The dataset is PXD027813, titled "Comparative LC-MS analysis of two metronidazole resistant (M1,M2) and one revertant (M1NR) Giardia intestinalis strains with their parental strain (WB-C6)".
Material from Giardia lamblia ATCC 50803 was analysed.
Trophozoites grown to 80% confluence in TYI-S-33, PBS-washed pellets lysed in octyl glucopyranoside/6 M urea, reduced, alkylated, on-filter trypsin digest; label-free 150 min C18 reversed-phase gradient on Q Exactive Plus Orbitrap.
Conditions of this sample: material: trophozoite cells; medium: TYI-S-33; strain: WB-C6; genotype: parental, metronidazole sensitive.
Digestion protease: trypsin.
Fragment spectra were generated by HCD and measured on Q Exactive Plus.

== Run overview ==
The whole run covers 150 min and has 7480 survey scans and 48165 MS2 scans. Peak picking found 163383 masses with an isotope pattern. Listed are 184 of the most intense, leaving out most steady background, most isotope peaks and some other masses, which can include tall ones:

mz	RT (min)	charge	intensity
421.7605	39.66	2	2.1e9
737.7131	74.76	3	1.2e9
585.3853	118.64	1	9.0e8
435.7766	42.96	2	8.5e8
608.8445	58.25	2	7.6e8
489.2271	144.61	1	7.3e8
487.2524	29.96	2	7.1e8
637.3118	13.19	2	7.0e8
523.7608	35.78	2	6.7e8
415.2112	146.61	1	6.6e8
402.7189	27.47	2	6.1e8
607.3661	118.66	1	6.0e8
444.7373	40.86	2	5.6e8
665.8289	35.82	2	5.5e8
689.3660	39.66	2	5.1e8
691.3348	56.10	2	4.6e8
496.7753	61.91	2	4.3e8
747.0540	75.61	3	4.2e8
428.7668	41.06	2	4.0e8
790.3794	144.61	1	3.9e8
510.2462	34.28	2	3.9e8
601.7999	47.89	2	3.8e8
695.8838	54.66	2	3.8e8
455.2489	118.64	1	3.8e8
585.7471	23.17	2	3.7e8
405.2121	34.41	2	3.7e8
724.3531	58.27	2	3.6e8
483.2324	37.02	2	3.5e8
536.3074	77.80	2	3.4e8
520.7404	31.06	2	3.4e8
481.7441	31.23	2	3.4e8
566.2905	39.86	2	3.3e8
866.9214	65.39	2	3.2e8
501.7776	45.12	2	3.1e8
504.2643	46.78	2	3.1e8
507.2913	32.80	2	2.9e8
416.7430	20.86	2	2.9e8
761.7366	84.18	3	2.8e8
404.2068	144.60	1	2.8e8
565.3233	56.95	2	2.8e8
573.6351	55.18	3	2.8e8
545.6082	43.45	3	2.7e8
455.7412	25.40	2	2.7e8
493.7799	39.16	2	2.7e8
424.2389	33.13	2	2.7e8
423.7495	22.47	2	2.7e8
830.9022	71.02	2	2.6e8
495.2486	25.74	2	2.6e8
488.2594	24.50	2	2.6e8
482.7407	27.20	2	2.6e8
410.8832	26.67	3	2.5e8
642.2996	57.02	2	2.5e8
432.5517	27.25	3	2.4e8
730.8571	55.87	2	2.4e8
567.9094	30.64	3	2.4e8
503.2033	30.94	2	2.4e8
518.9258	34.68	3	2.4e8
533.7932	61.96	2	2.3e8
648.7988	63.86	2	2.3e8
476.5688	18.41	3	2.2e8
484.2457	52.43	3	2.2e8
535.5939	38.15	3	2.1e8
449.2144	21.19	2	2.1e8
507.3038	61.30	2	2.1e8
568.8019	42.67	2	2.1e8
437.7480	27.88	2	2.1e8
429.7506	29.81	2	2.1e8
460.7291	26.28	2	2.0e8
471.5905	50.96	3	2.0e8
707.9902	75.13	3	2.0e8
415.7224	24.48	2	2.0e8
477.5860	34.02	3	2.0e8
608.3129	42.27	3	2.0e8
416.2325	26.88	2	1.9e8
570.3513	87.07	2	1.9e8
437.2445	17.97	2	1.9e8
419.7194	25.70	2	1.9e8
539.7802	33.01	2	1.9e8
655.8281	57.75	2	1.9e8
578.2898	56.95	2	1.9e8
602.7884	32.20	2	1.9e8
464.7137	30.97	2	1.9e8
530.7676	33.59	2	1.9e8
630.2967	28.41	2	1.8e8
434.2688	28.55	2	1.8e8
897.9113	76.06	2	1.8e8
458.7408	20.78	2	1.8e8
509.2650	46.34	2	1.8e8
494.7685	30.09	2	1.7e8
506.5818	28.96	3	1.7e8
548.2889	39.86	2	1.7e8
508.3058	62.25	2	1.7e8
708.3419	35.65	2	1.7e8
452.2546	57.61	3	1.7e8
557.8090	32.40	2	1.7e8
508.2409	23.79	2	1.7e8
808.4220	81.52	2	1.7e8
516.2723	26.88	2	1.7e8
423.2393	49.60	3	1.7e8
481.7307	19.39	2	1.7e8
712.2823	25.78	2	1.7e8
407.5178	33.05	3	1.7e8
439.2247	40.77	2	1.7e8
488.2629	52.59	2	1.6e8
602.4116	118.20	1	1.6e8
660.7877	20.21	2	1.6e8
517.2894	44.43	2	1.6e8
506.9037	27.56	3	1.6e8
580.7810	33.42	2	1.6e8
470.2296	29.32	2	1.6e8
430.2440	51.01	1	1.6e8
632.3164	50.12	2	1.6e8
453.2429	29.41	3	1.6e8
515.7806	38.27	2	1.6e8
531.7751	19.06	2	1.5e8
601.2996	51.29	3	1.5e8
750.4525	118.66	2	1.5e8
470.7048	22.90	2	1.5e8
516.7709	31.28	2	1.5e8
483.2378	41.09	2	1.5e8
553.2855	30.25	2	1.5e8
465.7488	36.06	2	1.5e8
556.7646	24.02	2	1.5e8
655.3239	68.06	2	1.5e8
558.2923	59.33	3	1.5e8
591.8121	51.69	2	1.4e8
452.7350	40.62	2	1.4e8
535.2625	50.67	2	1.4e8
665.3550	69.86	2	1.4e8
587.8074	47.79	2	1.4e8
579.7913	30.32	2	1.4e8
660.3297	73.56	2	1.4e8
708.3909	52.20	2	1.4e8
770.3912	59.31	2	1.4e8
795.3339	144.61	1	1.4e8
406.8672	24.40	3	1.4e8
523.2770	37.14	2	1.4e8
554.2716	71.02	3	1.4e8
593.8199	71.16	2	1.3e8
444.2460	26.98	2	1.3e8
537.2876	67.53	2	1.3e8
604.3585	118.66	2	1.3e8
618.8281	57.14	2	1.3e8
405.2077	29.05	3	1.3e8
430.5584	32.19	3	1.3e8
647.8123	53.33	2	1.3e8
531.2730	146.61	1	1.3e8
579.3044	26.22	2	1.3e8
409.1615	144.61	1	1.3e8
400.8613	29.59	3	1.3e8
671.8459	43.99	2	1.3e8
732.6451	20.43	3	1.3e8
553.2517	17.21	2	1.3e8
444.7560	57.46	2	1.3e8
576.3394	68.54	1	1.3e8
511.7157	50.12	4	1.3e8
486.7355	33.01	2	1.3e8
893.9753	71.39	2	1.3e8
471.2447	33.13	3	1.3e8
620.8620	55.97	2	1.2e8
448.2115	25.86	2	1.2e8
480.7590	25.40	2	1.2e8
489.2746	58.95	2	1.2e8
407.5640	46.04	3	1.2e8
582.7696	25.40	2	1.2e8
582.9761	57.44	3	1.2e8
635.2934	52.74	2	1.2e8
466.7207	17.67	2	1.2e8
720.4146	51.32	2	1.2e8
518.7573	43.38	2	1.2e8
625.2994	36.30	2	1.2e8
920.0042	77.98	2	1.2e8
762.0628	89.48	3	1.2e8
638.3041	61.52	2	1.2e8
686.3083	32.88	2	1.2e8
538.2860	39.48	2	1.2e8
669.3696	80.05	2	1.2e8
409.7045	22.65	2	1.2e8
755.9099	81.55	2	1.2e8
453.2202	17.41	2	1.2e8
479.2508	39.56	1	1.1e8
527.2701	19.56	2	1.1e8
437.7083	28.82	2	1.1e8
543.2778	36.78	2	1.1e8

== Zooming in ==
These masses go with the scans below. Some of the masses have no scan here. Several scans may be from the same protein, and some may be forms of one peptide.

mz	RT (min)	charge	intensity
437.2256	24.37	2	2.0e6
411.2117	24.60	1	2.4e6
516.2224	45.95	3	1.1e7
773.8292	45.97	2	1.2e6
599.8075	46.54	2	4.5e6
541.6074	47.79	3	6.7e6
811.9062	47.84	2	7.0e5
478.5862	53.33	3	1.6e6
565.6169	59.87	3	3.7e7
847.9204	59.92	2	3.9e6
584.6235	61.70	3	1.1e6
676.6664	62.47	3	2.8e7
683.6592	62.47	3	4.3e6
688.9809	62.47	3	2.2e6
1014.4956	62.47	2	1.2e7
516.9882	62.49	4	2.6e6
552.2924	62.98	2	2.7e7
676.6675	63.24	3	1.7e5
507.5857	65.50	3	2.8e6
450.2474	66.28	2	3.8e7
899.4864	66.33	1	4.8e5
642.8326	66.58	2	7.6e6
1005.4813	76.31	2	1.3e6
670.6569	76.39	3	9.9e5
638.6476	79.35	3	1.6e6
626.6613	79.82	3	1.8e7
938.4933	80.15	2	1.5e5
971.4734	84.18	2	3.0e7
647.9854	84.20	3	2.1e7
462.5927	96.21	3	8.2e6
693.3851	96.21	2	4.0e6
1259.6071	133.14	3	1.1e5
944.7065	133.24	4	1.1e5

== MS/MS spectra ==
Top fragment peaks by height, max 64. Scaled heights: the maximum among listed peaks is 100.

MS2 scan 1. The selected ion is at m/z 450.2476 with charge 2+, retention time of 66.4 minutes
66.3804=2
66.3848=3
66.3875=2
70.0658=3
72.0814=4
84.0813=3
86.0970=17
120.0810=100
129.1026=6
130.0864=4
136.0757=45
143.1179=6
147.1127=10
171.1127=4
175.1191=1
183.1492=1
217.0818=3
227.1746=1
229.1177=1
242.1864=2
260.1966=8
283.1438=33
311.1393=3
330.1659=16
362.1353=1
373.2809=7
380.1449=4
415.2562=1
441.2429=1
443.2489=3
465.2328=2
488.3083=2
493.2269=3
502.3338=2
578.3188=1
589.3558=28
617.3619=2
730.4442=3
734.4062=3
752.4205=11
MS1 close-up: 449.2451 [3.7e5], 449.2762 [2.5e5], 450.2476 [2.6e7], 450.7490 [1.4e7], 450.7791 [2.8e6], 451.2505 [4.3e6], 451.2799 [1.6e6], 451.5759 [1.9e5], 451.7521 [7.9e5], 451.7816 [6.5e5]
Best hit: FYTDLLK [firm]
Explained peaks: 84.0813 Imm-K-NH3, 86.0970 Imm-L/I, 120.0810 Imm-F, 129.1026 y_1-H2O, 130.0864 y_1-NH3, 136.0757 Imm-Y, 147.1127 y_1, 217.0818 internal-TD, 227.1746 internal-LL, 229.1177 internal-DL, 242.1864 y_2-H2O, 260.1966 y_2, 283.1438 a_2, 311.1393 b_2, 330.1659 internal-TDL, 362.1353 internal-YTD-H2O, 373.2809 y_3, 380.1449 internal-YTD, 441.2429 p-H2O^2+, 443.2489 internal-TDLL, 488.3083 y_4, 493.2269 internal-YTDL, 589.3558 y_5, 734.4062 y_6-H2O, 752.4205 y_6

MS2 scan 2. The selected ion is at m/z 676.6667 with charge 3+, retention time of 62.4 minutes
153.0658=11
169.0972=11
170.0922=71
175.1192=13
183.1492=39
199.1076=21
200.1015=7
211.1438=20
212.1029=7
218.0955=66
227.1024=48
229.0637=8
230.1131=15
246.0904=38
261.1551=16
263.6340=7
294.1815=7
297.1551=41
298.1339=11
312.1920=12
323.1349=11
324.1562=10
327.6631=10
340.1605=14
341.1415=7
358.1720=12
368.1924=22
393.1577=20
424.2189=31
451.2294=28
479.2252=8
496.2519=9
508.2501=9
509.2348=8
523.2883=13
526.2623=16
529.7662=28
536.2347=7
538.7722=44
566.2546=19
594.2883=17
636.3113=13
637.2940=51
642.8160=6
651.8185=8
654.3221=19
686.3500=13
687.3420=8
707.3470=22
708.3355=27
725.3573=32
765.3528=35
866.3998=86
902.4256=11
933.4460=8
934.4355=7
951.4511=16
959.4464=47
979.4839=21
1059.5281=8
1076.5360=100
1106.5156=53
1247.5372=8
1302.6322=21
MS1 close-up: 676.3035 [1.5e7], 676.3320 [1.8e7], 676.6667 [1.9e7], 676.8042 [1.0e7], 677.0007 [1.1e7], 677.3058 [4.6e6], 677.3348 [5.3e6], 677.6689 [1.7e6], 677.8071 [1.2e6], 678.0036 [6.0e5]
Best hit: QTQPAQAPEPLTQADFER picked at isotope +1 [firm]
Explained peaks: 169.0972 internal-PA, 175.1192 y_1, 183.1492 internal-PL-CO, 199.1076 internal-PE-CO, 200.1015 internal-AQ, 211.1438 internal-PL, 212.1029 b_2-H2O, 227.1024 internal-PE, 230.1131 b_2, 294.1815 internal-PLT-H2O, 297.1551 internal-QPA, 312.1920 internal-PLT, 324.1562 internal-PEP, 340.1605 b_3-H2O, 341.1415 b_3-NH3, 358.1720 b_3, 368.1924 internal-PAQA, 451.2294 y_3, 508.2501 b_5-H2O, 509.2348 b_5-NH3, 526.2623 b_5, 529.7662 y_9-H2O^2+, 538.7722 y_9^2+, 566.2546 y_4, 594.2883 y_10-H2O^2+, 636.3113 b_6-H2O, 637.2940 y_5, 642.8160 y_11-H2O^2+, 651.8185 y_11^2+, 654.3221 b_6, 687.3420 y_12^2+, 707.3470 b_7-H2O, 708.3355 b_7-NH3, 725.3573 b_7, 765.3528 y_6, 866.3998 y_7, 933.4460 b_9-H2O, 951.4511 b_9, 979.4839 y_8, 1076.5360 y_9, 1302.6322 y_11

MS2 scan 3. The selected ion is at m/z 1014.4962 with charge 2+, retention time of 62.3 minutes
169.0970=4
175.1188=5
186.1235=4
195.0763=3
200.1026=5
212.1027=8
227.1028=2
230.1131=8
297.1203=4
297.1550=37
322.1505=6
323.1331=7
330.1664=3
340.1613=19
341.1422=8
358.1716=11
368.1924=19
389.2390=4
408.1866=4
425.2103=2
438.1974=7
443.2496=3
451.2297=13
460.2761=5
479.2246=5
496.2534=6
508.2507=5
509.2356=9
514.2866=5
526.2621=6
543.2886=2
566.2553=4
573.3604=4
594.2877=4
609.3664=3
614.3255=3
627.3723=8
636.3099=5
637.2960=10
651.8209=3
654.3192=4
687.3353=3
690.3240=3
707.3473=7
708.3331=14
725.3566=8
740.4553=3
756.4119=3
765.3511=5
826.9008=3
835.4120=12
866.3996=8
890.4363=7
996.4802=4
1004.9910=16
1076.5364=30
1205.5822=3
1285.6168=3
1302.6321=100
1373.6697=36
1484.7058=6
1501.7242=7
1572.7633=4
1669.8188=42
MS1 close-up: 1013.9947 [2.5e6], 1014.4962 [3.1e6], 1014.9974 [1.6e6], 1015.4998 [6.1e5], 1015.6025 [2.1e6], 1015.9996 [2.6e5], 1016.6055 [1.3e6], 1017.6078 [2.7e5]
Best hit: QTQPAQAPEPLTQADFER picked at isotope +1 [firm]
Explained peaks: 169.0970 internal-PA, 175.1188 y_1, 200.1026 internal-AQ, 212.1027 b_2-H2O, 227.1028 internal-PE, 230.1131 b_2, 297.1550 internal-QPA, 340.1613 b_3-H2O, 341.1422 b_3-NH3, 358.1716 b_3, 368.1924 internal-PAQA, 438.1974 b_4-NH3, 451.2297 y_3, 508.2507 b_5-H2O, 509.2356 b_5-NH3, 526.2621 b_5, 566.2553 y_4, 594.2877 y_10-H2O^2+, 636.3099 b_6-H2O, 637.2960 y_5, 651.8209 y_11^2+, 654.3192 b_6, 687.3353 y_12^2+, 707.3473 b_7-H2O, 708.3331 b_7-NH3, 725.3566 b_7, 765.3511 y_6, 826.9008 y_15-NH3^2+, 835.4120 y_15^2+, 866.3996 y_7, 890.4363 y_16-H2O^2+, 1004.9910 p-H2O^2+, 1076.5364 y_9, 1205.5822 y_10, 1302.6321 y_11, 1373.6697 y_12, 1484.7058 y_13-NH3, 1501.7242 y_13, 1572.7633 y_14, 1669.8188 y_15

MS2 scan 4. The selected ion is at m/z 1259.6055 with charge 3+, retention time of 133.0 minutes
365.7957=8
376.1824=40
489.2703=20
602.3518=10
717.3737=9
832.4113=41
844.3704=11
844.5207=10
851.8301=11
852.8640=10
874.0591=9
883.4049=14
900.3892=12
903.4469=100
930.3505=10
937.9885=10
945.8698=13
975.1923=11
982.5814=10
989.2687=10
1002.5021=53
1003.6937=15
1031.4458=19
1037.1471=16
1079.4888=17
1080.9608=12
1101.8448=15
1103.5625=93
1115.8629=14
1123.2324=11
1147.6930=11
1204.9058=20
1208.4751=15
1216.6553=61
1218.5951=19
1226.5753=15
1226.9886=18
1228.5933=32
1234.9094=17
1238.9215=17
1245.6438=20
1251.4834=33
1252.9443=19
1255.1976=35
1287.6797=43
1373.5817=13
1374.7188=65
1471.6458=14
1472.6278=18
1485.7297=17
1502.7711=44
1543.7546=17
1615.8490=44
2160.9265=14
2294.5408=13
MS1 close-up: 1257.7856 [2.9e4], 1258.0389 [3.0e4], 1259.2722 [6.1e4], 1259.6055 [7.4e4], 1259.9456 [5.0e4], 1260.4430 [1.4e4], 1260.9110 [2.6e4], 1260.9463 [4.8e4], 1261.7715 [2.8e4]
Best hit: LMSAASQPDEASHGTEYDVAVLQSALTVADDIINDK picked at isotope +2 [fair] or LMSAASQ(+0.98)PDEASHGTEYDVAVLQSALTVADDIINDK picked at isotope +1 [speculative]
The extra dalton could be deamidation or an isotope peak.
Explained peaks, taking the likeliest candidate: 376.1824 y_3, 489.2703 y_4, 602.3518 y_5, 717.3737 y_6, 832.4113 y_7, 883.4049 b_9-H2O, 903.4469 y_8, 1002.5021 y_9, 1103.5625 y_10, 1216.6553 y_11, 1252.9443 p-H2O^3+, 1287.6797 y_12, 1374.7188 y_13, 1485.7297 y_14-NH3, 1502.7711 y_14, 1543.7546 y_29^2+, 1615.8490 y_15

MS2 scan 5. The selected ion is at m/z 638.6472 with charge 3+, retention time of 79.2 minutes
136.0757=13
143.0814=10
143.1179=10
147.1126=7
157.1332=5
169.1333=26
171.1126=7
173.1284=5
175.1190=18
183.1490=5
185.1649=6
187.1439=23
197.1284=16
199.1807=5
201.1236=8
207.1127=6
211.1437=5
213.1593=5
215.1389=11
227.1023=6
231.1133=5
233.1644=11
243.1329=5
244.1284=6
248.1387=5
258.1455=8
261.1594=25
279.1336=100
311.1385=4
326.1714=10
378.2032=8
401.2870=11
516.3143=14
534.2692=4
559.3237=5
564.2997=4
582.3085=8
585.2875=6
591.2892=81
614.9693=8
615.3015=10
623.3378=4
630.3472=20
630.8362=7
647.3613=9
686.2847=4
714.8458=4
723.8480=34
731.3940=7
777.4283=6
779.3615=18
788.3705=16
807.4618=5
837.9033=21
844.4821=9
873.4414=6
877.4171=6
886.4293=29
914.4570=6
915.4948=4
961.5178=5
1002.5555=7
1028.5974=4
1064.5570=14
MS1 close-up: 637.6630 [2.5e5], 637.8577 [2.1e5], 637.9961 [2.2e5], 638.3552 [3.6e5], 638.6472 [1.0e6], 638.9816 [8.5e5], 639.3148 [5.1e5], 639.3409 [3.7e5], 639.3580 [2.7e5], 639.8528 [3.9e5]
Best hit: AAPVEPLAAAAPADDDLLR and a calcium ion in place of two protons (+37.947 Da), position not fixed by the fragments [tentative]
Explained peaks: 143.0814 b_2, 175.1190 y_1, 401.2870 y_3, 516.3143 y_4, 591.2892 y_12-NH3^2+, 614.9693 y_18^3+, 615.3015 y_18^3+ isotope, 779.3615 y_15-H2O^2+, 788.3705 y_15^2+, 837.9033 y_16^2+, 877.4171 y_17-H2O^2+, 886.4293 y_17^2+, 914.4570 y_8

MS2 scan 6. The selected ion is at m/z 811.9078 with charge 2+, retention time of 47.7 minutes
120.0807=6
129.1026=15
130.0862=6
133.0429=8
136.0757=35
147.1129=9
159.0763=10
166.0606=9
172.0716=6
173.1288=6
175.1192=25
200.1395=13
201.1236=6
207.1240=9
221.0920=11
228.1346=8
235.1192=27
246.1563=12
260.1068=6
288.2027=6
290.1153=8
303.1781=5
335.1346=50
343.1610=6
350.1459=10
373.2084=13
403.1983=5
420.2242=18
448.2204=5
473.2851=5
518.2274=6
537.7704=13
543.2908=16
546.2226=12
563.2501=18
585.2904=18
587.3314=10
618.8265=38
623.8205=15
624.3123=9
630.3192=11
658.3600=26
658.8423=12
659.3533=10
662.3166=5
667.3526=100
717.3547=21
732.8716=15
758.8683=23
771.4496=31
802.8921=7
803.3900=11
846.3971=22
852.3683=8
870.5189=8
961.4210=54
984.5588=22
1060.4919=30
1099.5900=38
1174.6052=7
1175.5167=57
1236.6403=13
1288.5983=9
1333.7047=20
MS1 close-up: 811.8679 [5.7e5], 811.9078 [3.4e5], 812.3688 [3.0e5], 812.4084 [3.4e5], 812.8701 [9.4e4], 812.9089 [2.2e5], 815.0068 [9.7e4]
Best hit: SAMPHDNVLANAVQR [firm]
Explained peaks: 159.0763 b_2, 175.1192 y_1, 290.1153 b_3, 303.1781 y_2, 350.1459 internal-PHD, 473.2851 y_4, 587.3314 y_5, 618.8265 y_11^2+, 658.3600 y_6, 658.8423 y_12-NH3^2+, 667.3526 y_12^2+, 732.8716 y_13^2+, 771.4496 y_7, 802.8921 p-H2O^2+, 803.3900 p-NH3^2+, 852.3683 b_8, 870.5189 y_8, 984.5588 y_9, 1099.5900 y_10, 1236.6403 y_11, 1333.7047 y_12

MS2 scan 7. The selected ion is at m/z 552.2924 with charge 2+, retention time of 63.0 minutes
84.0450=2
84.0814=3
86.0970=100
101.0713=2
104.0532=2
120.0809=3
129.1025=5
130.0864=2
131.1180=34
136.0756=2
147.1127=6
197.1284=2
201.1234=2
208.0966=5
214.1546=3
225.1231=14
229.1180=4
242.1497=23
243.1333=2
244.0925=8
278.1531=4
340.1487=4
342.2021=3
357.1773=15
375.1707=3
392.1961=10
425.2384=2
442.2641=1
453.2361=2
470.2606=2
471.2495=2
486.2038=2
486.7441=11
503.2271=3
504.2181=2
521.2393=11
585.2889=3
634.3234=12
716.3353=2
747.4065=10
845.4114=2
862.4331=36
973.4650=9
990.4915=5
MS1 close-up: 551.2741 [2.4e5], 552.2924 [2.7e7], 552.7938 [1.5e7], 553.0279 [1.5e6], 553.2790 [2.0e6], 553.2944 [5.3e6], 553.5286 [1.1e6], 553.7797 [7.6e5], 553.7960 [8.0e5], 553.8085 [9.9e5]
Best hit: LQDLLENMK [firm]
Explained peaks: 84.0450 Imm-E-H2O, 84.0814 Imm-K-NH3, 86.0970 Imm-L/I, 101.0713 Imm-Q, 104.0532 Imm-M, 129.1025 y_1-H2O, 130.0864 y_1-NH3, 147.1127 y_1, 201.1234 internal-DL-CO, 214.1546 a_2, 225.1231 b_2-NH3, 229.1180 internal-DL, 242.1497 b_2, 243.1333 internal-LE, 244.0925 internal-QD, 278.1531 y_2, 340.1487 b_3-NH3, 342.2021 internal-DLL, 357.1773 b_3, 375.1707 y_3-NH3, 392.1961 y_3, 442.2641 a_4, 453.2361 b_4-NH3, 470.2606 b_4, 486.7441 y_8-H2O^2+, 503.2271 y_4-H2O, 521.2393 y_4, 634.3234 y_5, 747.4065 y_6, 845.4114 y_7-NH3, 862.4331 y_7, 973.4650 y_8-NH3, 990.4915 y_8

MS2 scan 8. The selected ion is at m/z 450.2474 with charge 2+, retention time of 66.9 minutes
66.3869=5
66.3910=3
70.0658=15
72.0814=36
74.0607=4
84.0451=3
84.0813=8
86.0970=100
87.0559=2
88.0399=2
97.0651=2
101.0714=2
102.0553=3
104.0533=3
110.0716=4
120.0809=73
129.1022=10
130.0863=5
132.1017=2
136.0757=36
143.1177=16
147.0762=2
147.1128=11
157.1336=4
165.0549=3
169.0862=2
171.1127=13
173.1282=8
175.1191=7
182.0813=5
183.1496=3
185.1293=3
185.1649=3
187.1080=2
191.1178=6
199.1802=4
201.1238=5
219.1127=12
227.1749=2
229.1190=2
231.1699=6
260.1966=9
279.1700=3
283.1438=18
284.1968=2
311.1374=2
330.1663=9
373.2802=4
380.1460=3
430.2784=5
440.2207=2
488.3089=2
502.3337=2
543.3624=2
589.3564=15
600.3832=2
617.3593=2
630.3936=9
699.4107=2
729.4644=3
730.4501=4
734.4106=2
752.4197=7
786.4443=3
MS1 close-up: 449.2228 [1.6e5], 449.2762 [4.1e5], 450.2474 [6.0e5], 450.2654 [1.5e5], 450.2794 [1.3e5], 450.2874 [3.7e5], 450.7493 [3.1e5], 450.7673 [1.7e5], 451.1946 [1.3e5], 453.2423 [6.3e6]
The same precursor as scan 1. The peaks in common include scan 1's b_2, y_1, y_2, y_3, y_4, y_5 and y_6.
Best hit: FYTDLLK [firm]
Explained peaks: 74.0607 Imm-T, 84.0813 Imm-K-NH3, 86.0970 Imm-L/I, 88.0399 Imm-D, 120.0809 Imm-F, 129.1022 y_1-H2O, 130.0863 y_1-NH3, 136.0757 Imm-Y, 147.1128 y_1, 199.1802 internal-LL-CO, 201.1238 internal-DL-CO, 227.1749 internal-LL, 229.1190 internal-DL, 260.1966 y_2, 283.1438 a_2, 311.1374 b_2, 330.1663 internal-TDL, 373.2802 y_3, 380.1460 internal-YTD, 488.3089 y_4, 589.3564 y_5, 734.4106 y_6-H2O, 752.4197 y_6

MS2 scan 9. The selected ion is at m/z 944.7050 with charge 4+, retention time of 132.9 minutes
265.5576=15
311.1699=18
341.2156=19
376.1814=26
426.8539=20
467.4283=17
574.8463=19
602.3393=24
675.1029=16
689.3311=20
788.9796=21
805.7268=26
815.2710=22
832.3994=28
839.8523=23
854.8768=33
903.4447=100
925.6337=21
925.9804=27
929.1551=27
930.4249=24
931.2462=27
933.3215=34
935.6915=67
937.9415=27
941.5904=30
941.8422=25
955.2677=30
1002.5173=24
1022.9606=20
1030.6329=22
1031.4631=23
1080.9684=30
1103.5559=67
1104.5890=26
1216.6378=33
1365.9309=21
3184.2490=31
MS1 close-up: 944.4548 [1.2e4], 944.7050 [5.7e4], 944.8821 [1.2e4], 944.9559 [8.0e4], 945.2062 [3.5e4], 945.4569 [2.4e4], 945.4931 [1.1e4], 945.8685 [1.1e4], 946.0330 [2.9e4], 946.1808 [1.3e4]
Best hit: LMSAASQPDEASHGTEYDVAVLQSALTVADDIINDK picked at isotope +1 [tentative]
Explained peaks: 341.2156 internal-VLQ, 376.1814 y_3, 602.3393 y_5, 689.3311 b_7, 832.3994 y_7, 903.4447 y_8, 1002.5173 y_9, 1103.5559 y_10, 1216.6378 y_11

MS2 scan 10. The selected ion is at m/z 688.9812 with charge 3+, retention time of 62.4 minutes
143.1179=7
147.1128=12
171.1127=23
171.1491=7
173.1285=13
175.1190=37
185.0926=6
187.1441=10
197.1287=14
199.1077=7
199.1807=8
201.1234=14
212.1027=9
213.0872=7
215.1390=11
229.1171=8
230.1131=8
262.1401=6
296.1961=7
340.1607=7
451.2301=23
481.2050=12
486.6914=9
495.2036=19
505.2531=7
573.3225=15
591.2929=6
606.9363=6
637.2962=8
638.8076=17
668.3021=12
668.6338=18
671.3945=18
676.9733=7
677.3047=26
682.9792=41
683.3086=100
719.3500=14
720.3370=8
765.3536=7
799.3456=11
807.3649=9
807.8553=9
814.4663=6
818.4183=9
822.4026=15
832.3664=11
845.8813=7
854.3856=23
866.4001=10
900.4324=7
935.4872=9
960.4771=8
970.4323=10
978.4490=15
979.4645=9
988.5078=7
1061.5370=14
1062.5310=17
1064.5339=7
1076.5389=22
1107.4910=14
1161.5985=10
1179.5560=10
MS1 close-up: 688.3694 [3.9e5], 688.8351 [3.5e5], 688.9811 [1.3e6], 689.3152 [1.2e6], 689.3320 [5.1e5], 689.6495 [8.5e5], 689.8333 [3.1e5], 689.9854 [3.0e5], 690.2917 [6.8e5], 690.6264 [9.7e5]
Best hit: QTQPAQAPEPLTQADFER with a calcium ion in place of two protons (+37.947 Da); the site is not settled [good]
Explained peaks: 175.1190 y_1, 212.1027 b_2-H2O, 213.0872 b_2-NH3, 230.1131 b_2, 340.1607 b_3-H2O, 451.2301 y_3, 637.2962 y_5, 682.9792 p-H2O^3+, 683.3086 p-NH3^3+, 765.3536 y_6, 822.4026 b_8, 854.3856 y_15^2+, 866.4001 y_7, 1076.5389 y_9

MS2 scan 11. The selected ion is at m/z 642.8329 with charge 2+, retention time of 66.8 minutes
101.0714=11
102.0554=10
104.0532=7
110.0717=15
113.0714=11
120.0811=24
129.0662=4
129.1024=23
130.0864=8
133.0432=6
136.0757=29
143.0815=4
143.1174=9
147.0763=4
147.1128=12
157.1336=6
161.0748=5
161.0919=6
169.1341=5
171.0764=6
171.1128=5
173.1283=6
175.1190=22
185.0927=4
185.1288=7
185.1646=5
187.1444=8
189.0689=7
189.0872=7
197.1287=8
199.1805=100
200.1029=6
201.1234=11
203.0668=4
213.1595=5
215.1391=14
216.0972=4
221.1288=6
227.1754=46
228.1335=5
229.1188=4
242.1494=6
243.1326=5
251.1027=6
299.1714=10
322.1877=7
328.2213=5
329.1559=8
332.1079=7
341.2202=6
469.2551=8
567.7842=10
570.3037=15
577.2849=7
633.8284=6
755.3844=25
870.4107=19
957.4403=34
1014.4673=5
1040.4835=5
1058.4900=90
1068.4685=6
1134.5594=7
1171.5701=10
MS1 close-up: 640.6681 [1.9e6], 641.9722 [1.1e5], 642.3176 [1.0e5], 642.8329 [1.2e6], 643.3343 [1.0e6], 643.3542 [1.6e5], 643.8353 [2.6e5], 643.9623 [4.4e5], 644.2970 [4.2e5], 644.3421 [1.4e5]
Best hit: ILTSDNATFFR [firm]
Explained peaks: 120.0811 Imm-F, 161.0919 internal-TS-CO, 171.0764 internal-TS-H2O, 175.1190 y_1, 187.1444 internal-LT-CO, 189.0872 internal-TS, 197.1287 internal-LT-H2O, 199.1805 a_2, 203.0668 internal-SD, 215.1391 internal-LT, 227.1754 b_2, 322.1877 y_2, 328.2213 b_3, 469.2551 y_3, 570.3037 y_4, 577.2849 y_10-H2O^2+, 633.8284 p-H2O^2+, 755.3844 y_6, 870.4107 y_7, 957.4403 y_8, 1040.4835 y_9-H2O, 1058.4900 y_9, 1171.5701 y_10

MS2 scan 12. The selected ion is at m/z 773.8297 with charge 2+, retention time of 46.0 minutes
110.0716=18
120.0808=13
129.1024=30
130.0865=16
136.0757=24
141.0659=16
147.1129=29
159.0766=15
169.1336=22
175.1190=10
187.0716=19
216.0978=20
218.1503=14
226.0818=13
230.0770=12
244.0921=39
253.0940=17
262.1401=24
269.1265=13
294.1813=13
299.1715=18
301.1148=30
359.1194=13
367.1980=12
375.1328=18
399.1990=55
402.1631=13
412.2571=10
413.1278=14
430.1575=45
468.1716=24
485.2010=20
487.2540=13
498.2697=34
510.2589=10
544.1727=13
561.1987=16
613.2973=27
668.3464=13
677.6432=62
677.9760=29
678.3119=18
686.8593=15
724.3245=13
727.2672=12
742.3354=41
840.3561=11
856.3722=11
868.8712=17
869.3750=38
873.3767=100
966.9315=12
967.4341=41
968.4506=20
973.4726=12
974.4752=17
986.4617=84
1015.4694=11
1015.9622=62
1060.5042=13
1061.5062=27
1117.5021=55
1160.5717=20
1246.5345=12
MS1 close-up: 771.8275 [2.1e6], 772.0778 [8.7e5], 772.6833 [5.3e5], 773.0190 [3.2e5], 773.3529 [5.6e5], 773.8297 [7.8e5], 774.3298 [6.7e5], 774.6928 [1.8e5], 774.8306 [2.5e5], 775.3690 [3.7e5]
Best hit: ADNEMLMEDVHDK [firm]
Explained peaks: 110.0716 Imm-H, 129.1024 y_1-H2O, 130.0865 y_1-NH3, 147.1129 y_1, 159.0766 a_2, 187.0716 b_2, 216.0978 internal-NE-CO, 226.0818 internal-NE-H2O, 230.0770 internal-DN, 244.0921 internal-NE, 253.0940 internal-HD, 262.1401 y_2, 301.1148 b_3, 359.1194 internal-DNE, 375.1328 internal-NEM, 399.1990 y_3, 402.1631 a_4, 413.1278 b_4-NH3, 430.1575 b_4, 498.2697 y_4, 544.1727 b_5-NH3, 561.1987 b_5, 613.2973 y_5, 724.3245 y_6-H2O, 742.3354 y_6, 873.3767 y_7, 968.4506 y_8-H2O, 986.4617 y_8, 1117.5021 y_9, 1246.5345 y_10

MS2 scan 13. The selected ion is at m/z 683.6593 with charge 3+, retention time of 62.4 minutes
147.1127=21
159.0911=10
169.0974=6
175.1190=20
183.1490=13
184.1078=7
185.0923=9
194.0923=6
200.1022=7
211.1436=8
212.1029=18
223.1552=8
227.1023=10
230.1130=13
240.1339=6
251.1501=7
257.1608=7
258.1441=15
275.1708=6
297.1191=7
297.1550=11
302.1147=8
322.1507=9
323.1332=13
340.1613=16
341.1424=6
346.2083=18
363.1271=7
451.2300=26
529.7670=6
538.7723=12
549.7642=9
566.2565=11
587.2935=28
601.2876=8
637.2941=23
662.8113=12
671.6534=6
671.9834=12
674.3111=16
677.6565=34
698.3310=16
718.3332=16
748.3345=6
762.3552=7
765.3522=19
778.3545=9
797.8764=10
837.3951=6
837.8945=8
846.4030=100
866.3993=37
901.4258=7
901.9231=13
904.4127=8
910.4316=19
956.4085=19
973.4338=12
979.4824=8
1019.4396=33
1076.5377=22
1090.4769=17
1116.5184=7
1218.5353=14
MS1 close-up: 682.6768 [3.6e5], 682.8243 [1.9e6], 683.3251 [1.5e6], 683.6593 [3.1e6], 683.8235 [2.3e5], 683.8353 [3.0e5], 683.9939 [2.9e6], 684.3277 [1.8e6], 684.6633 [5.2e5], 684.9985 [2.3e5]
Against scan 10, this peptide measures about 15.97 Da lighter. Shared peaks include that scan's b_2, y_1, y_3, y_5, y_6, y_7 and y_9. Moved by the same mass, divided by the ion's charge: scan 10's y_15^2+ to 846.4030.
Best hit: QTQPAQAPEPLTQADFER with a sodium ion in place of a proton (+21.982 Da) (unlocalised) [good]
Explained peaks: 169.0974 internal-PA, 175.1190 y_1, 183.1490 internal-PL-CO, 200.1022 internal-AQ, 211.1436 internal-PL, 212.1029 b_2-H2O, 230.1130 b_2, 297.1550 internal-QPA, 340.1613 b_3-H2O, 341.1424 b_3-NH3, 451.2300 y_3, 529.7670 y_9-H2O^2+, 538.7723 y_9^2+, 566.2565 y_4, 637.2941 y_5, 662.8113 y_11^2+, 677.6565 p-H2O^3+, 698.3310 y_12^2+, 762.3552 y_13^2+, 765.3522 y_6, 797.8764 y_14^2+, 837.3951 y_15-H2O^2+, 837.8945 y_15-NH3^2+, 846.4030 y_15^2+, 866.3993 y_7, 901.4258 y_16-H2O^2+, 901.9231 y_16-NH3^2+, 910.4316 y_16^2+, 956.4085 b_9-NH3, 973.4338 b_9, 979.4824 y_8, 1076.5377 y_9

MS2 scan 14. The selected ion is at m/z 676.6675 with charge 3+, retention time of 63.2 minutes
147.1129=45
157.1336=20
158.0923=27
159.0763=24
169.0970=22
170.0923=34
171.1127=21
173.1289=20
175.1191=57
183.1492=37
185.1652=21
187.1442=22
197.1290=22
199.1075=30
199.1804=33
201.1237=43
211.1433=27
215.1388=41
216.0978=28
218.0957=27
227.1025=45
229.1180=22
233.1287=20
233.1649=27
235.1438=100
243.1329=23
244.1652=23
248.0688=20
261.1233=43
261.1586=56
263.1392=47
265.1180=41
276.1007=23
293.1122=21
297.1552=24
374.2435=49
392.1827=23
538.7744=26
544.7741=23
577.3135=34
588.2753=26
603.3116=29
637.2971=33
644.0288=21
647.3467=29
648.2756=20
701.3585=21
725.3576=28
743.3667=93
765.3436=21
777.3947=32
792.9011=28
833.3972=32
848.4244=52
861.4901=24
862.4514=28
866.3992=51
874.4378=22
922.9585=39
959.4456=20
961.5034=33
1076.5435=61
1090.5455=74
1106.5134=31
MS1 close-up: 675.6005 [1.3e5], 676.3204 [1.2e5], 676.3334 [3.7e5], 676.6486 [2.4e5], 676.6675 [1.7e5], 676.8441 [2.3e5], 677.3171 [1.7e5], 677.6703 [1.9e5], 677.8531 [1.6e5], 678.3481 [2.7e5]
Best hit: QTQPAQAPEPLTQADFER picked at isotope +1 [good]
Explained peaks: 158.0923 y_1-NH3, 175.1191 y_1, 538.7744 y_9^2+, 637.2971 y_5, 725.3576 b_7, 765.3436 y_6, 866.3992 y_7, 1076.5435 y_9

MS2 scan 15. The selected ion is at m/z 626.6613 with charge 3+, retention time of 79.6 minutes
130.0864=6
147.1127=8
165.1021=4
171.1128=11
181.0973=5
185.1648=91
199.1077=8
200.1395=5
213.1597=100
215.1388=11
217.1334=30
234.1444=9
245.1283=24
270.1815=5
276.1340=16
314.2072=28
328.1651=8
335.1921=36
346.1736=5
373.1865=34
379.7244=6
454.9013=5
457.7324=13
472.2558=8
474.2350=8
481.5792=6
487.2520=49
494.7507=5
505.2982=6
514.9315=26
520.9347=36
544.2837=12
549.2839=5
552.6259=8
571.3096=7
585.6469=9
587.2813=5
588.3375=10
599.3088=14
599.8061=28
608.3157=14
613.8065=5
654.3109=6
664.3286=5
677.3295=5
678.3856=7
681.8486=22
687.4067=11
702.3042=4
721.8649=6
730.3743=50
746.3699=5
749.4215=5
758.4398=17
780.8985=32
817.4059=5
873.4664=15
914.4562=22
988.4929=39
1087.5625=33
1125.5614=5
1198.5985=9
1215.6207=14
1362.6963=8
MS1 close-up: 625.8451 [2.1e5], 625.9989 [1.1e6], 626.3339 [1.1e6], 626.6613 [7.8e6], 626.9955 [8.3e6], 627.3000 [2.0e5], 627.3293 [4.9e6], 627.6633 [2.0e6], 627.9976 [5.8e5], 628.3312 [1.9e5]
Best hit: AAPVEPLAAAAPADDDLLR picked at isotope +2 [tentative]
Explained peaks: 457.7324 y_8^2+, 599.8061 y_12^2+, 678.3856 b_7, 746.3699 y_6, 749.4215 b_8, 817.4059 y_7, 914.4562 y_8, 1198.5985 y_12

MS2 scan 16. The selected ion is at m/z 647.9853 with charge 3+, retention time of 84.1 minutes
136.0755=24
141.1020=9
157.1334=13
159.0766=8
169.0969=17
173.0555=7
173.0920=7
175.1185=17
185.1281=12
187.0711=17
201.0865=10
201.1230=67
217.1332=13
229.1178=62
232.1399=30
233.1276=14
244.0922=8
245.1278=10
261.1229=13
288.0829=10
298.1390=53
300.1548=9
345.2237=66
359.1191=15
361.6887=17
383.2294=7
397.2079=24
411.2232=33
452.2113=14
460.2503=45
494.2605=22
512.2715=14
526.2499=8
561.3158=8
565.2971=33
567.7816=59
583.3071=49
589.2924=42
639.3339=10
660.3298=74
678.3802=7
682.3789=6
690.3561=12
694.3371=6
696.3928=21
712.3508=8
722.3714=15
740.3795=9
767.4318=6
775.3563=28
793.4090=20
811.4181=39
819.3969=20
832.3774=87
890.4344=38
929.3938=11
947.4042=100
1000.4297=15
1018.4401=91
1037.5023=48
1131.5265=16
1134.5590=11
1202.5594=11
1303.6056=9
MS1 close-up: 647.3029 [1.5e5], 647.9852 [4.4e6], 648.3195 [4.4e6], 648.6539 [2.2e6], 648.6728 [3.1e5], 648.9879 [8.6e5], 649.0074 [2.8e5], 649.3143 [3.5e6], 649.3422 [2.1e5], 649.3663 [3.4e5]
Best hit: VEPAELTAIADGDAEDIGR [firm]
Explained peaks: 141.1020 internal-PA-CO, 157.1334 internal-AI-CO, 159.0766 internal-AD-CO, 169.0969 internal-PA, 173.0555 internal-DG, 173.0920 internal-TA, 175.1185 y_1, 185.1281 internal-AI, 187.0711 internal-AD, 201.0865 internal-AE, 201.1230 a_2, 229.1178 b_2, 232.1399 y_2, 244.0922 internal-ADG, 288.0829 internal-DGD, 298.1390 internal-EPA, 300.1548 internal-IAD, 345.2237 y_3, 359.1191 internal-ADGD, 397.2079 b_4, 411.2232 internal-PAEL, 460.2503 y_4, 512.2715 internal-PAELT, 526.2499 b_5, 583.3071 internal-PAELTA, 589.2924 y_5, 639.3339 b_6, 660.3298 y_6, 722.3714 b_7-H2O, 740.3795 b_7, 775.3563 y_7, 793.4090 b_8-H2O, 811.4181 b_8, 832.3774 y_8, 929.3938 y_9-H2O, 947.4042 y_9, 1000.4297 y_10-H2O, 1018.4401 y_10, 1131.5265 y_11, 1202.5594 y_12, 1303.6056 y_13

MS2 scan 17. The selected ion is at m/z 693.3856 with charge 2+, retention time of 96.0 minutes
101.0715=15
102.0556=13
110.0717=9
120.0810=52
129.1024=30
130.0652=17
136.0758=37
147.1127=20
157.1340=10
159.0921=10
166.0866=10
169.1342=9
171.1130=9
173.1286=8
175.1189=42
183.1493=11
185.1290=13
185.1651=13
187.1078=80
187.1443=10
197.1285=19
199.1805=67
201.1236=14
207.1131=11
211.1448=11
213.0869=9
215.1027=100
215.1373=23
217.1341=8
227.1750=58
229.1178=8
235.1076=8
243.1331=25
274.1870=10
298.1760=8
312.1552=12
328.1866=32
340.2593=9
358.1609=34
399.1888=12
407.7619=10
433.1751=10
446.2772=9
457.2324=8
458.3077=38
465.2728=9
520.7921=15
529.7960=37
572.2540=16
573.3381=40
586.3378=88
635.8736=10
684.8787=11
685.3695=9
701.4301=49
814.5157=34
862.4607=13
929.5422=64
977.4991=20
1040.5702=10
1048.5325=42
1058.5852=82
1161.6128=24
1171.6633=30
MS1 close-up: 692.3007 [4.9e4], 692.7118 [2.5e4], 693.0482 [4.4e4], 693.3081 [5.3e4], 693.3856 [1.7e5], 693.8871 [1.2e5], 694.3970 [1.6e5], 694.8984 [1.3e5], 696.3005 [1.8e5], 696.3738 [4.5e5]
Best hit: DVIEDLKDALVR [firm]
Explained peaks: 102.0556 Imm-E, 157.1340 internal-AL-CO, 175.1189 y_1, 185.1290 internal-AL, 187.1078 a_2, 201.1236 internal-DL-CO, 215.1027 b_2, 215.1373 internal-IE-CO, 229.1178 internal-DL, 243.1331 internal-IE, 274.1870 y_2, 328.1866 b_3, 358.1609 internal-IED, 407.7619 y_7^2+, 457.2324 b_4, 458.3077 y_4, 465.2728 y_8^2+, 520.7921 y_9-H2O^2+, 529.7960 y_9^2+, 572.2540 b_5, 573.3381 y_5, 586.3378 y_10^2+, 635.8736 y_11^2+, 684.8787 p-NH3^2+, 701.4301 y_6, 814.5157 y_7, 929.5422 y_8, 1040.5702 y_9-H2O, 1058.5852 y_9, 1171.6633 y_10

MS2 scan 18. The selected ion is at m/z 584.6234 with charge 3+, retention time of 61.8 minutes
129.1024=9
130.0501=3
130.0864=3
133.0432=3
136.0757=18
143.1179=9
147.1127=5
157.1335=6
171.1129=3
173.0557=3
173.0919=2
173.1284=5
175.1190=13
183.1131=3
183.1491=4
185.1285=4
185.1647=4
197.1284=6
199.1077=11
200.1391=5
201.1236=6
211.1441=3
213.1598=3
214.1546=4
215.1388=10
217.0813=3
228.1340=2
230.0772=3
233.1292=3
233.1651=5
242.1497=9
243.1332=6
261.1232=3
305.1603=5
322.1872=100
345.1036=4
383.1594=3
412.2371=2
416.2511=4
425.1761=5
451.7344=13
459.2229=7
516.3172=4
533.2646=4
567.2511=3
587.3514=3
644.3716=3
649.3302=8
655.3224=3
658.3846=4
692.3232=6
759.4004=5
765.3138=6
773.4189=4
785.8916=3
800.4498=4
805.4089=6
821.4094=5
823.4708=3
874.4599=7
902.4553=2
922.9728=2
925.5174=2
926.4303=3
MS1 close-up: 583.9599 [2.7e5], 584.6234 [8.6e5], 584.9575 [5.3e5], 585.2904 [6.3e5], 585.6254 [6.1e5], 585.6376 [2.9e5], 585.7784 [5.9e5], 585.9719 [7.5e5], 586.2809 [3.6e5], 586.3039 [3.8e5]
Best hit: (+57.02)-THEPQDITDAAELVR [speculative] or TH(+57.02)EPQDITDAAELVR [speculative]
The site of the modification is ambiguous.
Explained peaks, taking the likeliest candidate: 175.1190 y_1, 383.1594 b_6^2+, 425.1761 b_3, 516.3172 y_4, 587.3514 y_5, 658.3846 y_6, 765.3138 b_6, 773.4189 y_7, 874.4599 y_8

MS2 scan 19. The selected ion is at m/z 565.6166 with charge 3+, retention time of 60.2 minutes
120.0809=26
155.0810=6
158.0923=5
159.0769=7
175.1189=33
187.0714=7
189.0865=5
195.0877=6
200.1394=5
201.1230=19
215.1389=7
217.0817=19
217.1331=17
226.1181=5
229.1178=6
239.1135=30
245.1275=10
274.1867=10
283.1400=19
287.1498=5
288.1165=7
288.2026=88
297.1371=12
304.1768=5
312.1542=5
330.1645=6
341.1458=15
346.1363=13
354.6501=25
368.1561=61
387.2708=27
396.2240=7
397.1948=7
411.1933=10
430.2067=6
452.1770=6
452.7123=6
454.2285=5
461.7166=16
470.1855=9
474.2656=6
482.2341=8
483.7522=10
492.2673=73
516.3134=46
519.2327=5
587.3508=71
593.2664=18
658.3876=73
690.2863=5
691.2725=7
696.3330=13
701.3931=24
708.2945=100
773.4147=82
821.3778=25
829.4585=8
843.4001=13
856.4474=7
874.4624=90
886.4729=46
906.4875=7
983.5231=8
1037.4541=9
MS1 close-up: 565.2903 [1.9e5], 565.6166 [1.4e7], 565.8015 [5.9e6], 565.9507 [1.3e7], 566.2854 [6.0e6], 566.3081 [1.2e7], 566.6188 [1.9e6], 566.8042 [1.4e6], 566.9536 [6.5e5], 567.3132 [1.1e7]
Best hit: THEPQDITDAAELVR [firm]
Explained peaks: 158.0923 y_1-NH3, 159.0769 internal-DA-CO, 175.1189 y_1, 187.0714 internal-DA, 189.0865 internal-TD-CO, 201.1230 internal-DI-CO, 215.1389 internal-IT, 217.0817 internal-TD, 226.1181 internal-PQ, 229.1178 internal-DI, 239.1135 b_2, 274.1867 y_2, 288.1165 internal-TDA, 297.1371 b_5^2+, 312.1542 internal-DIT-H2O, 330.1645 internal-DIT, 341.1458 internal-PQD, 346.1363 b_6-NH3^2+, 354.6501 b_6^2+, 368.1561 b_3, 387.2708 y_3, 411.1933 b_7^2+, 452.7123 b_8-H2O^2+, 454.2285 internal-PQDI, 461.7166 b_8^2+, 470.1855 internal-EPQD, 516.3134 y_4, 519.2327 b_9^2+, 587.3508 y_5, 593.2664 b_5, 658.3876 y_6, 690.2863 b_6-H2O, 691.2725 b_6-NH3, 708.2945 b_6, 773.4147 y_7, 821.3778 b_7, 856.4474 y_8-H2O, 874.4624 y_8, 1037.4541 b_9
Likely co-fragmented peptide: FPGQLNADLR [z=2] - 245.1275 b_2, 288.2026 y_2, 430.2067 b_4, 474.2656 y_4, 701.3931 y_6, 843.4001 b_8, 886.4729 y_8, 983.5231 y_9

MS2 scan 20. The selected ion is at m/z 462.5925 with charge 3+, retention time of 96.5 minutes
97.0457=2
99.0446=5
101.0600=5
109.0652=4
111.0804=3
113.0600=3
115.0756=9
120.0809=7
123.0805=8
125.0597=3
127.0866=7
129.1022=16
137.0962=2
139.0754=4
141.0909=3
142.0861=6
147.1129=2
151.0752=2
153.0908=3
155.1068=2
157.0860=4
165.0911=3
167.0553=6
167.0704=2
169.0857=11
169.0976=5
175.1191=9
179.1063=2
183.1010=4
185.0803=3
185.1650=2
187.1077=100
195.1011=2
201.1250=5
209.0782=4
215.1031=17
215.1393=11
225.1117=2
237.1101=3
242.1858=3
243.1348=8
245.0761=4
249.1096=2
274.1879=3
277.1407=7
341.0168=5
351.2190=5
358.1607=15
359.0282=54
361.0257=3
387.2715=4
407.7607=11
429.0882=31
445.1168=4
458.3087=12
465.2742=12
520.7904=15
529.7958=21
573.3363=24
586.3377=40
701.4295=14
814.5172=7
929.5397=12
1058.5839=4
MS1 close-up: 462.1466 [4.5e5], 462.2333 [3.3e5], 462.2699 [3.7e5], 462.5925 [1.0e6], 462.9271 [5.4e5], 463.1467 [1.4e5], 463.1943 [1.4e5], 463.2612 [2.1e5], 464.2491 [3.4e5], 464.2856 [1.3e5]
Same neutral mass as scan 17, at another charge. Shared peaks include scan 17's y_6, y_7, y_7^2+, y_8, y_8^2+, y_9, y_9^2+ and y_10^2+.
Best hit: DVIEDLKDALVR [firm]
Explained peaks: 175.1191 y_1, 187.1077 a_2, 215.1031 b_2, 215.1393 internal-IE-CO, 242.1858 internal-LK, 243.1348 internal-IE, 245.0761 internal-ED, 274.1879 y_2, 351.2190 y_6^2+, 358.1607 internal-IED, 387.2715 y_3, 407.7607 y_7^2+, 458.3087 y_4, 465.2742 y_8^2+, 520.7904 y_9-H2O^2+, 529.7958 y_9^2+, 573.3363 y_5, 586.3377 y_10^2+, 701.4295 y_6, 814.5172 y_7, 929.5397 y_8, 1058.5839 y_9

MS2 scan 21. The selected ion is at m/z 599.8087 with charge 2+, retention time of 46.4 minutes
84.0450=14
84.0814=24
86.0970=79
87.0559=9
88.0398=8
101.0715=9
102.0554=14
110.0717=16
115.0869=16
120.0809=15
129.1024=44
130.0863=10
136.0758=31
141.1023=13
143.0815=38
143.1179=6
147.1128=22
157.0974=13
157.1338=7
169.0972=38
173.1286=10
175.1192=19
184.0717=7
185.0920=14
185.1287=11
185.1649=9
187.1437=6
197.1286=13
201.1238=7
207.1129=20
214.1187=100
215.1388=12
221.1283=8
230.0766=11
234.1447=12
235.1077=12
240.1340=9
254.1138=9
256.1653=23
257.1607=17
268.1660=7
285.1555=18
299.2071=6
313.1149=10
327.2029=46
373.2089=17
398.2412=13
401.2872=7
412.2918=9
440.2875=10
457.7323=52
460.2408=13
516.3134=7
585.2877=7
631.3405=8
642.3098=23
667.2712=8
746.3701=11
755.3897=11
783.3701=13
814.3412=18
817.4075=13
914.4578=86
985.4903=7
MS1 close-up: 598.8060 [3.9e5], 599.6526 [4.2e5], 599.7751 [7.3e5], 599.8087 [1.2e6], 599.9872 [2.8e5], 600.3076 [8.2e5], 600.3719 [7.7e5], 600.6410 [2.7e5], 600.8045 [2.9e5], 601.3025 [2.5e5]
Best hit: AAAAPADDDLLR [firm]
Explained peaks: 86.0970 Imm-L/I, 88.0398 Imm-D, 115.0869 a_2, 143.0815 b_2, 175.1192 y_1, 214.1187 b_3, 240.1340 internal-AAP, 257.1607 a_4, 285.1555 b_4, 401.2872 y_3, 457.7323 y_8^2+, 516.3134 y_4, 631.3405 y_5, 746.3701 y_6, 817.4075 y_7, 914.4578 y_8, 985.4903 y_9

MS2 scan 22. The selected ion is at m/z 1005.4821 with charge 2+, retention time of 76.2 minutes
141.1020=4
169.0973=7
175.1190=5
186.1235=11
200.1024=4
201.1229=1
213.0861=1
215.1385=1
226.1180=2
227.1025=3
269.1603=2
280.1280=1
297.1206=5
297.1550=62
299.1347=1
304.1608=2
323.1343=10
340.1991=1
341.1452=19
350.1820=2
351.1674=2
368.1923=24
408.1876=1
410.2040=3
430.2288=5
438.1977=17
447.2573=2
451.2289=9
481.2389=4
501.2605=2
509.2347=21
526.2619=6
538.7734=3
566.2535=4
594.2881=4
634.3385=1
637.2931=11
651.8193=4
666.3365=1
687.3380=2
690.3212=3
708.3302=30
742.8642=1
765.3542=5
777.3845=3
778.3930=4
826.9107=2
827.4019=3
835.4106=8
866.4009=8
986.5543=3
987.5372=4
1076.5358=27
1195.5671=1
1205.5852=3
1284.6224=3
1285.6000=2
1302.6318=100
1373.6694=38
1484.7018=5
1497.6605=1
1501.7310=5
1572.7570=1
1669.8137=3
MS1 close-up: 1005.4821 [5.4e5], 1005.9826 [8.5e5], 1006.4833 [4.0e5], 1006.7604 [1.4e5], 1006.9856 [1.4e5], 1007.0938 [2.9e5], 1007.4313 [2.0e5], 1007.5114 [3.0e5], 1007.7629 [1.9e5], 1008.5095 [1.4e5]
Compared with scan 13, this peptide measures about 39.01 Da lighter. Shared peaks include that scan's y_1, y_3, y_4, y_6, y_7, y_9 and y_9^2+.
Best hit: (-17.03)-QTQPAQAPEPLTQADFER [firm]
Explained peaks: 141.1020 internal-PA-CO, 169.0973 internal-PA, 175.1190 y_1, 200.1024 internal-AQ, 213.0861 b_2, 215.1385 internal-LT, 226.1180 internal-QP, 227.1025 internal-PE, 297.1550 internal-QPA, 304.1608 y_2, 323.1343 b_3-H2O, 341.1452 b_3, 368.1923 internal-PAQA, 410.2040 a_4, 438.1977 b_4, 451.2289 y_3, 481.2389 a_5, 509.2347 b_5, 538.7734 y_9^2+, 566.2535 y_4, 594.2881 y_10-H2O^2+, 637.2931 b_6, 651.8193 y_11^2+, 687.3380 y_12^2+, 690.3212 b_7-H2O, 708.3302 b_7, 765.3542 y_6, 835.4106 y_15^2+, 866.4009 y_7, 1076.5358 y_9, 1205.5852 y_10, 1284.6224 y_11-H2O, 1285.6000 y_11-NH3, 1302.6318 y_11, 1373.6694 b_13, 1484.7018 y_13-NH3, 1501.7310 y_13, 1572.7570 y_14, 1669.8137 y_15

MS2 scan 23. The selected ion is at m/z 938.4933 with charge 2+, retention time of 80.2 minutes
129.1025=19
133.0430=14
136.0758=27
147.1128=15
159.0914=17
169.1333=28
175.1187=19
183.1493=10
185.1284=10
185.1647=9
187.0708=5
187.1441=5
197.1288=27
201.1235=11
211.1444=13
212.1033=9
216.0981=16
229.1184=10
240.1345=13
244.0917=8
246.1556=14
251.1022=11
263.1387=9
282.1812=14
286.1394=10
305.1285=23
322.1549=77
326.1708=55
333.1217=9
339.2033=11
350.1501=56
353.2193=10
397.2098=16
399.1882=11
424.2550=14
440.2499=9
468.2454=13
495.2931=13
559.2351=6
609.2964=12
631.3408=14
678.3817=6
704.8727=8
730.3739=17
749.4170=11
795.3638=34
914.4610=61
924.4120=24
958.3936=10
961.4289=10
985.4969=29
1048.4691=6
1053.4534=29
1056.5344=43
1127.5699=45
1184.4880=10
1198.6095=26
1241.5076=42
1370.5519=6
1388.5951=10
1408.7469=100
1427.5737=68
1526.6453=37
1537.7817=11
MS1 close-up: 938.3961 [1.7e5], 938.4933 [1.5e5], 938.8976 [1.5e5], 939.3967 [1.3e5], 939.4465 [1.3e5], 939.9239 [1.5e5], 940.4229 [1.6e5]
Relative to scan 21, this peptide measures about 677.37 Da heavier. Recurring here: that scan's y_1, y_5, y_8 and y_9.
Best hit: AAPVEPLAAAAPADDDLLR [firm]
Explained peaks: 175.1187 y_1, 240.1345 b_3, 282.1812 internal-PLA, 326.1708 internal-PVE, 339.2033 b_4, 353.2193 internal-PLAA, 397.2098 internal-APVE, 424.2550 internal-PLAAA, 440.2499 a_5, 468.2454 b_5, 495.2931 internal-PLAAAA, 631.3408 y_5, 678.3817 b_7, 704.8727 y_14^2+, 749.4170 b_8, 914.4610 y_8, 985.4969 y_9, 1056.5344 y_10, 1127.5699 y_11, 1198.6095 y_12, 1408.7469 y_14, 1537.7817 y_15

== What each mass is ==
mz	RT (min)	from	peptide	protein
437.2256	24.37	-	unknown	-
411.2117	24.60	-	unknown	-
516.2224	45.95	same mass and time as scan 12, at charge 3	ADNEMLMEDVHDK	Coiled-coil protein (A0A644F1V6)
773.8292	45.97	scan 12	ADNEMLMEDVHDK	Coiled-coil protein (A0A644F1V6)
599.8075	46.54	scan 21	AAAAPADDDLLR	Coiled-coil protein (A0A644F1V6)
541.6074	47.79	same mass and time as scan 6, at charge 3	SAMPHDNVLANAVQR	Coiled-coil protein (A0A644F1V6)
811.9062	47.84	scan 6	SAMPHDNVLANAVQR	Coiled-coil protein (A0A644F1V6)
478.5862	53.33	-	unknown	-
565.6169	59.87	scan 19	THEPQDITDAAELVR	Coiled-coil protein (A0A644F1V6)
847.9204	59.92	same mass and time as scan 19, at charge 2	THEPQDITDAAELVR	Coiled-coil protein (A0A644F1V6)
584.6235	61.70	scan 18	(+57.02)-THEPQDITDAAELVR (only a guess)	Coiled-coil protein (A0A644F1V6), if the peptide is right
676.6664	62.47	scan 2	QTQPAQAPEPLTQADFER picked at isotope +1	Coiled-coil protein (A0A644F1V6)
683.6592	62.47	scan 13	QTQPAQAPEPLTQADFER and a sodium ion in place of a proton (+21.982 Da), position not fixed by the fragments	Coiled-coil protein (A0A644F1V6)
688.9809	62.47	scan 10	QTQPAQAPEPLTQADFER with a calcium ion in place of two protons (+37.947 Da); the site is not settled	Coiled-coil protein (A0A644F1V6)
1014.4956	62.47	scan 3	QTQPAQAPEPLTQADFER picked at isotope +1	Coiled-coil protein (A0A644F1V6)
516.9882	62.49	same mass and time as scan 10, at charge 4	QTQPAQAPEPLTQADFER + a calcium ion in place of two protons (+37.947 Da) (site open)	Coiled-coil protein (A0A644F1V6)
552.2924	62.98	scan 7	LQDLLENMK	Coiled-coil protein (A0A644F1V6)
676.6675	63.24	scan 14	QTQPAQAPEPLTQADFER picked at isotope +1	Coiled-coil protein (A0A644F1V6)
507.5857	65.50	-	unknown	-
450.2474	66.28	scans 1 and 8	FYTDLLK	Coiled-coil protein (A0A644F1V6)
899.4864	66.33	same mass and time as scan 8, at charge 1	FYTDLLK	Coiled-coil protein (A0A644F1V6)
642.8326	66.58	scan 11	ILTSDNATFFR	Coiled-coil protein (A0A644F1V6)
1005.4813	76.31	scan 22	(-17.03)-QTQPAQAPEPLTQADFER	Coiled-coil protein (A0A644F1V6)
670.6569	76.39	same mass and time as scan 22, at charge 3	(-17.03)-QTQPAQAPEPLTQADFER	Coiled-coil protein (A0A644F1V6)
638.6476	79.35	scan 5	AAPVEPLAAAAPADDDLLR with a calcium ion in place of two protons (+37.947 Da); the site is not settled (only a guess)	Coiled-coil protein (A0A644F1V6), if the peptide is right
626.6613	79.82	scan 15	AAPVEPLAAAAPADDDLLR picked at isotope +2 (uncertain)	Coiled-coil protein (A0A644F1V6), if the peptide is right
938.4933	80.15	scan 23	AAPVEPLAAAAPADDDLLR	Coiled-coil protein (A0A644F1V6)
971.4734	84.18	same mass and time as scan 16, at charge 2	VEPAELTAIADGDAEDIGR	Coiled-coil protein (A0A644F1V6)
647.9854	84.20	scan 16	VEPAELTAIADGDAEDIGR	Coiled-coil protein (A0A644F1V6)
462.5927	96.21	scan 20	DVIEDLKDALVR	Coiled-coil protein (A0A644F1V6)
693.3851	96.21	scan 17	DVIEDLKDALVR	Coiled-coil protein (A0A644F1V6)
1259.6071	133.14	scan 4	LMSAASQPDEASHGTEYDVAVLQSALTVADDIINDK picked at isotope +2 (uncertain)	Coiled-coil protein (A0A644F1V6)
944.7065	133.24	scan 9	LMSAASQPDEASHGTEYDVAVLQSALTVADDIINDK picked at isotope +1 (uncertain)	Coiled-coil protein (A0A644F1V6), if the peptide is right

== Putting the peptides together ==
- Scans 1, 2, 3, 4, 6, 7, 8, 10, 11, 12, 13, 14, 16, 17, 19, 20, 21, 22 and 23: 12 peptides of Coiled-coil protein (GL50803_00113677, A0A644F1V6). These scans cover residues 1306-1320, 1367-1385, 1389-1401, 1417-1456, 1465-1489, 2771-2781, 2794-2829 and 2885-2899 of its 3226 residues. Scans 5, 9, 15 and 18 may belong here too.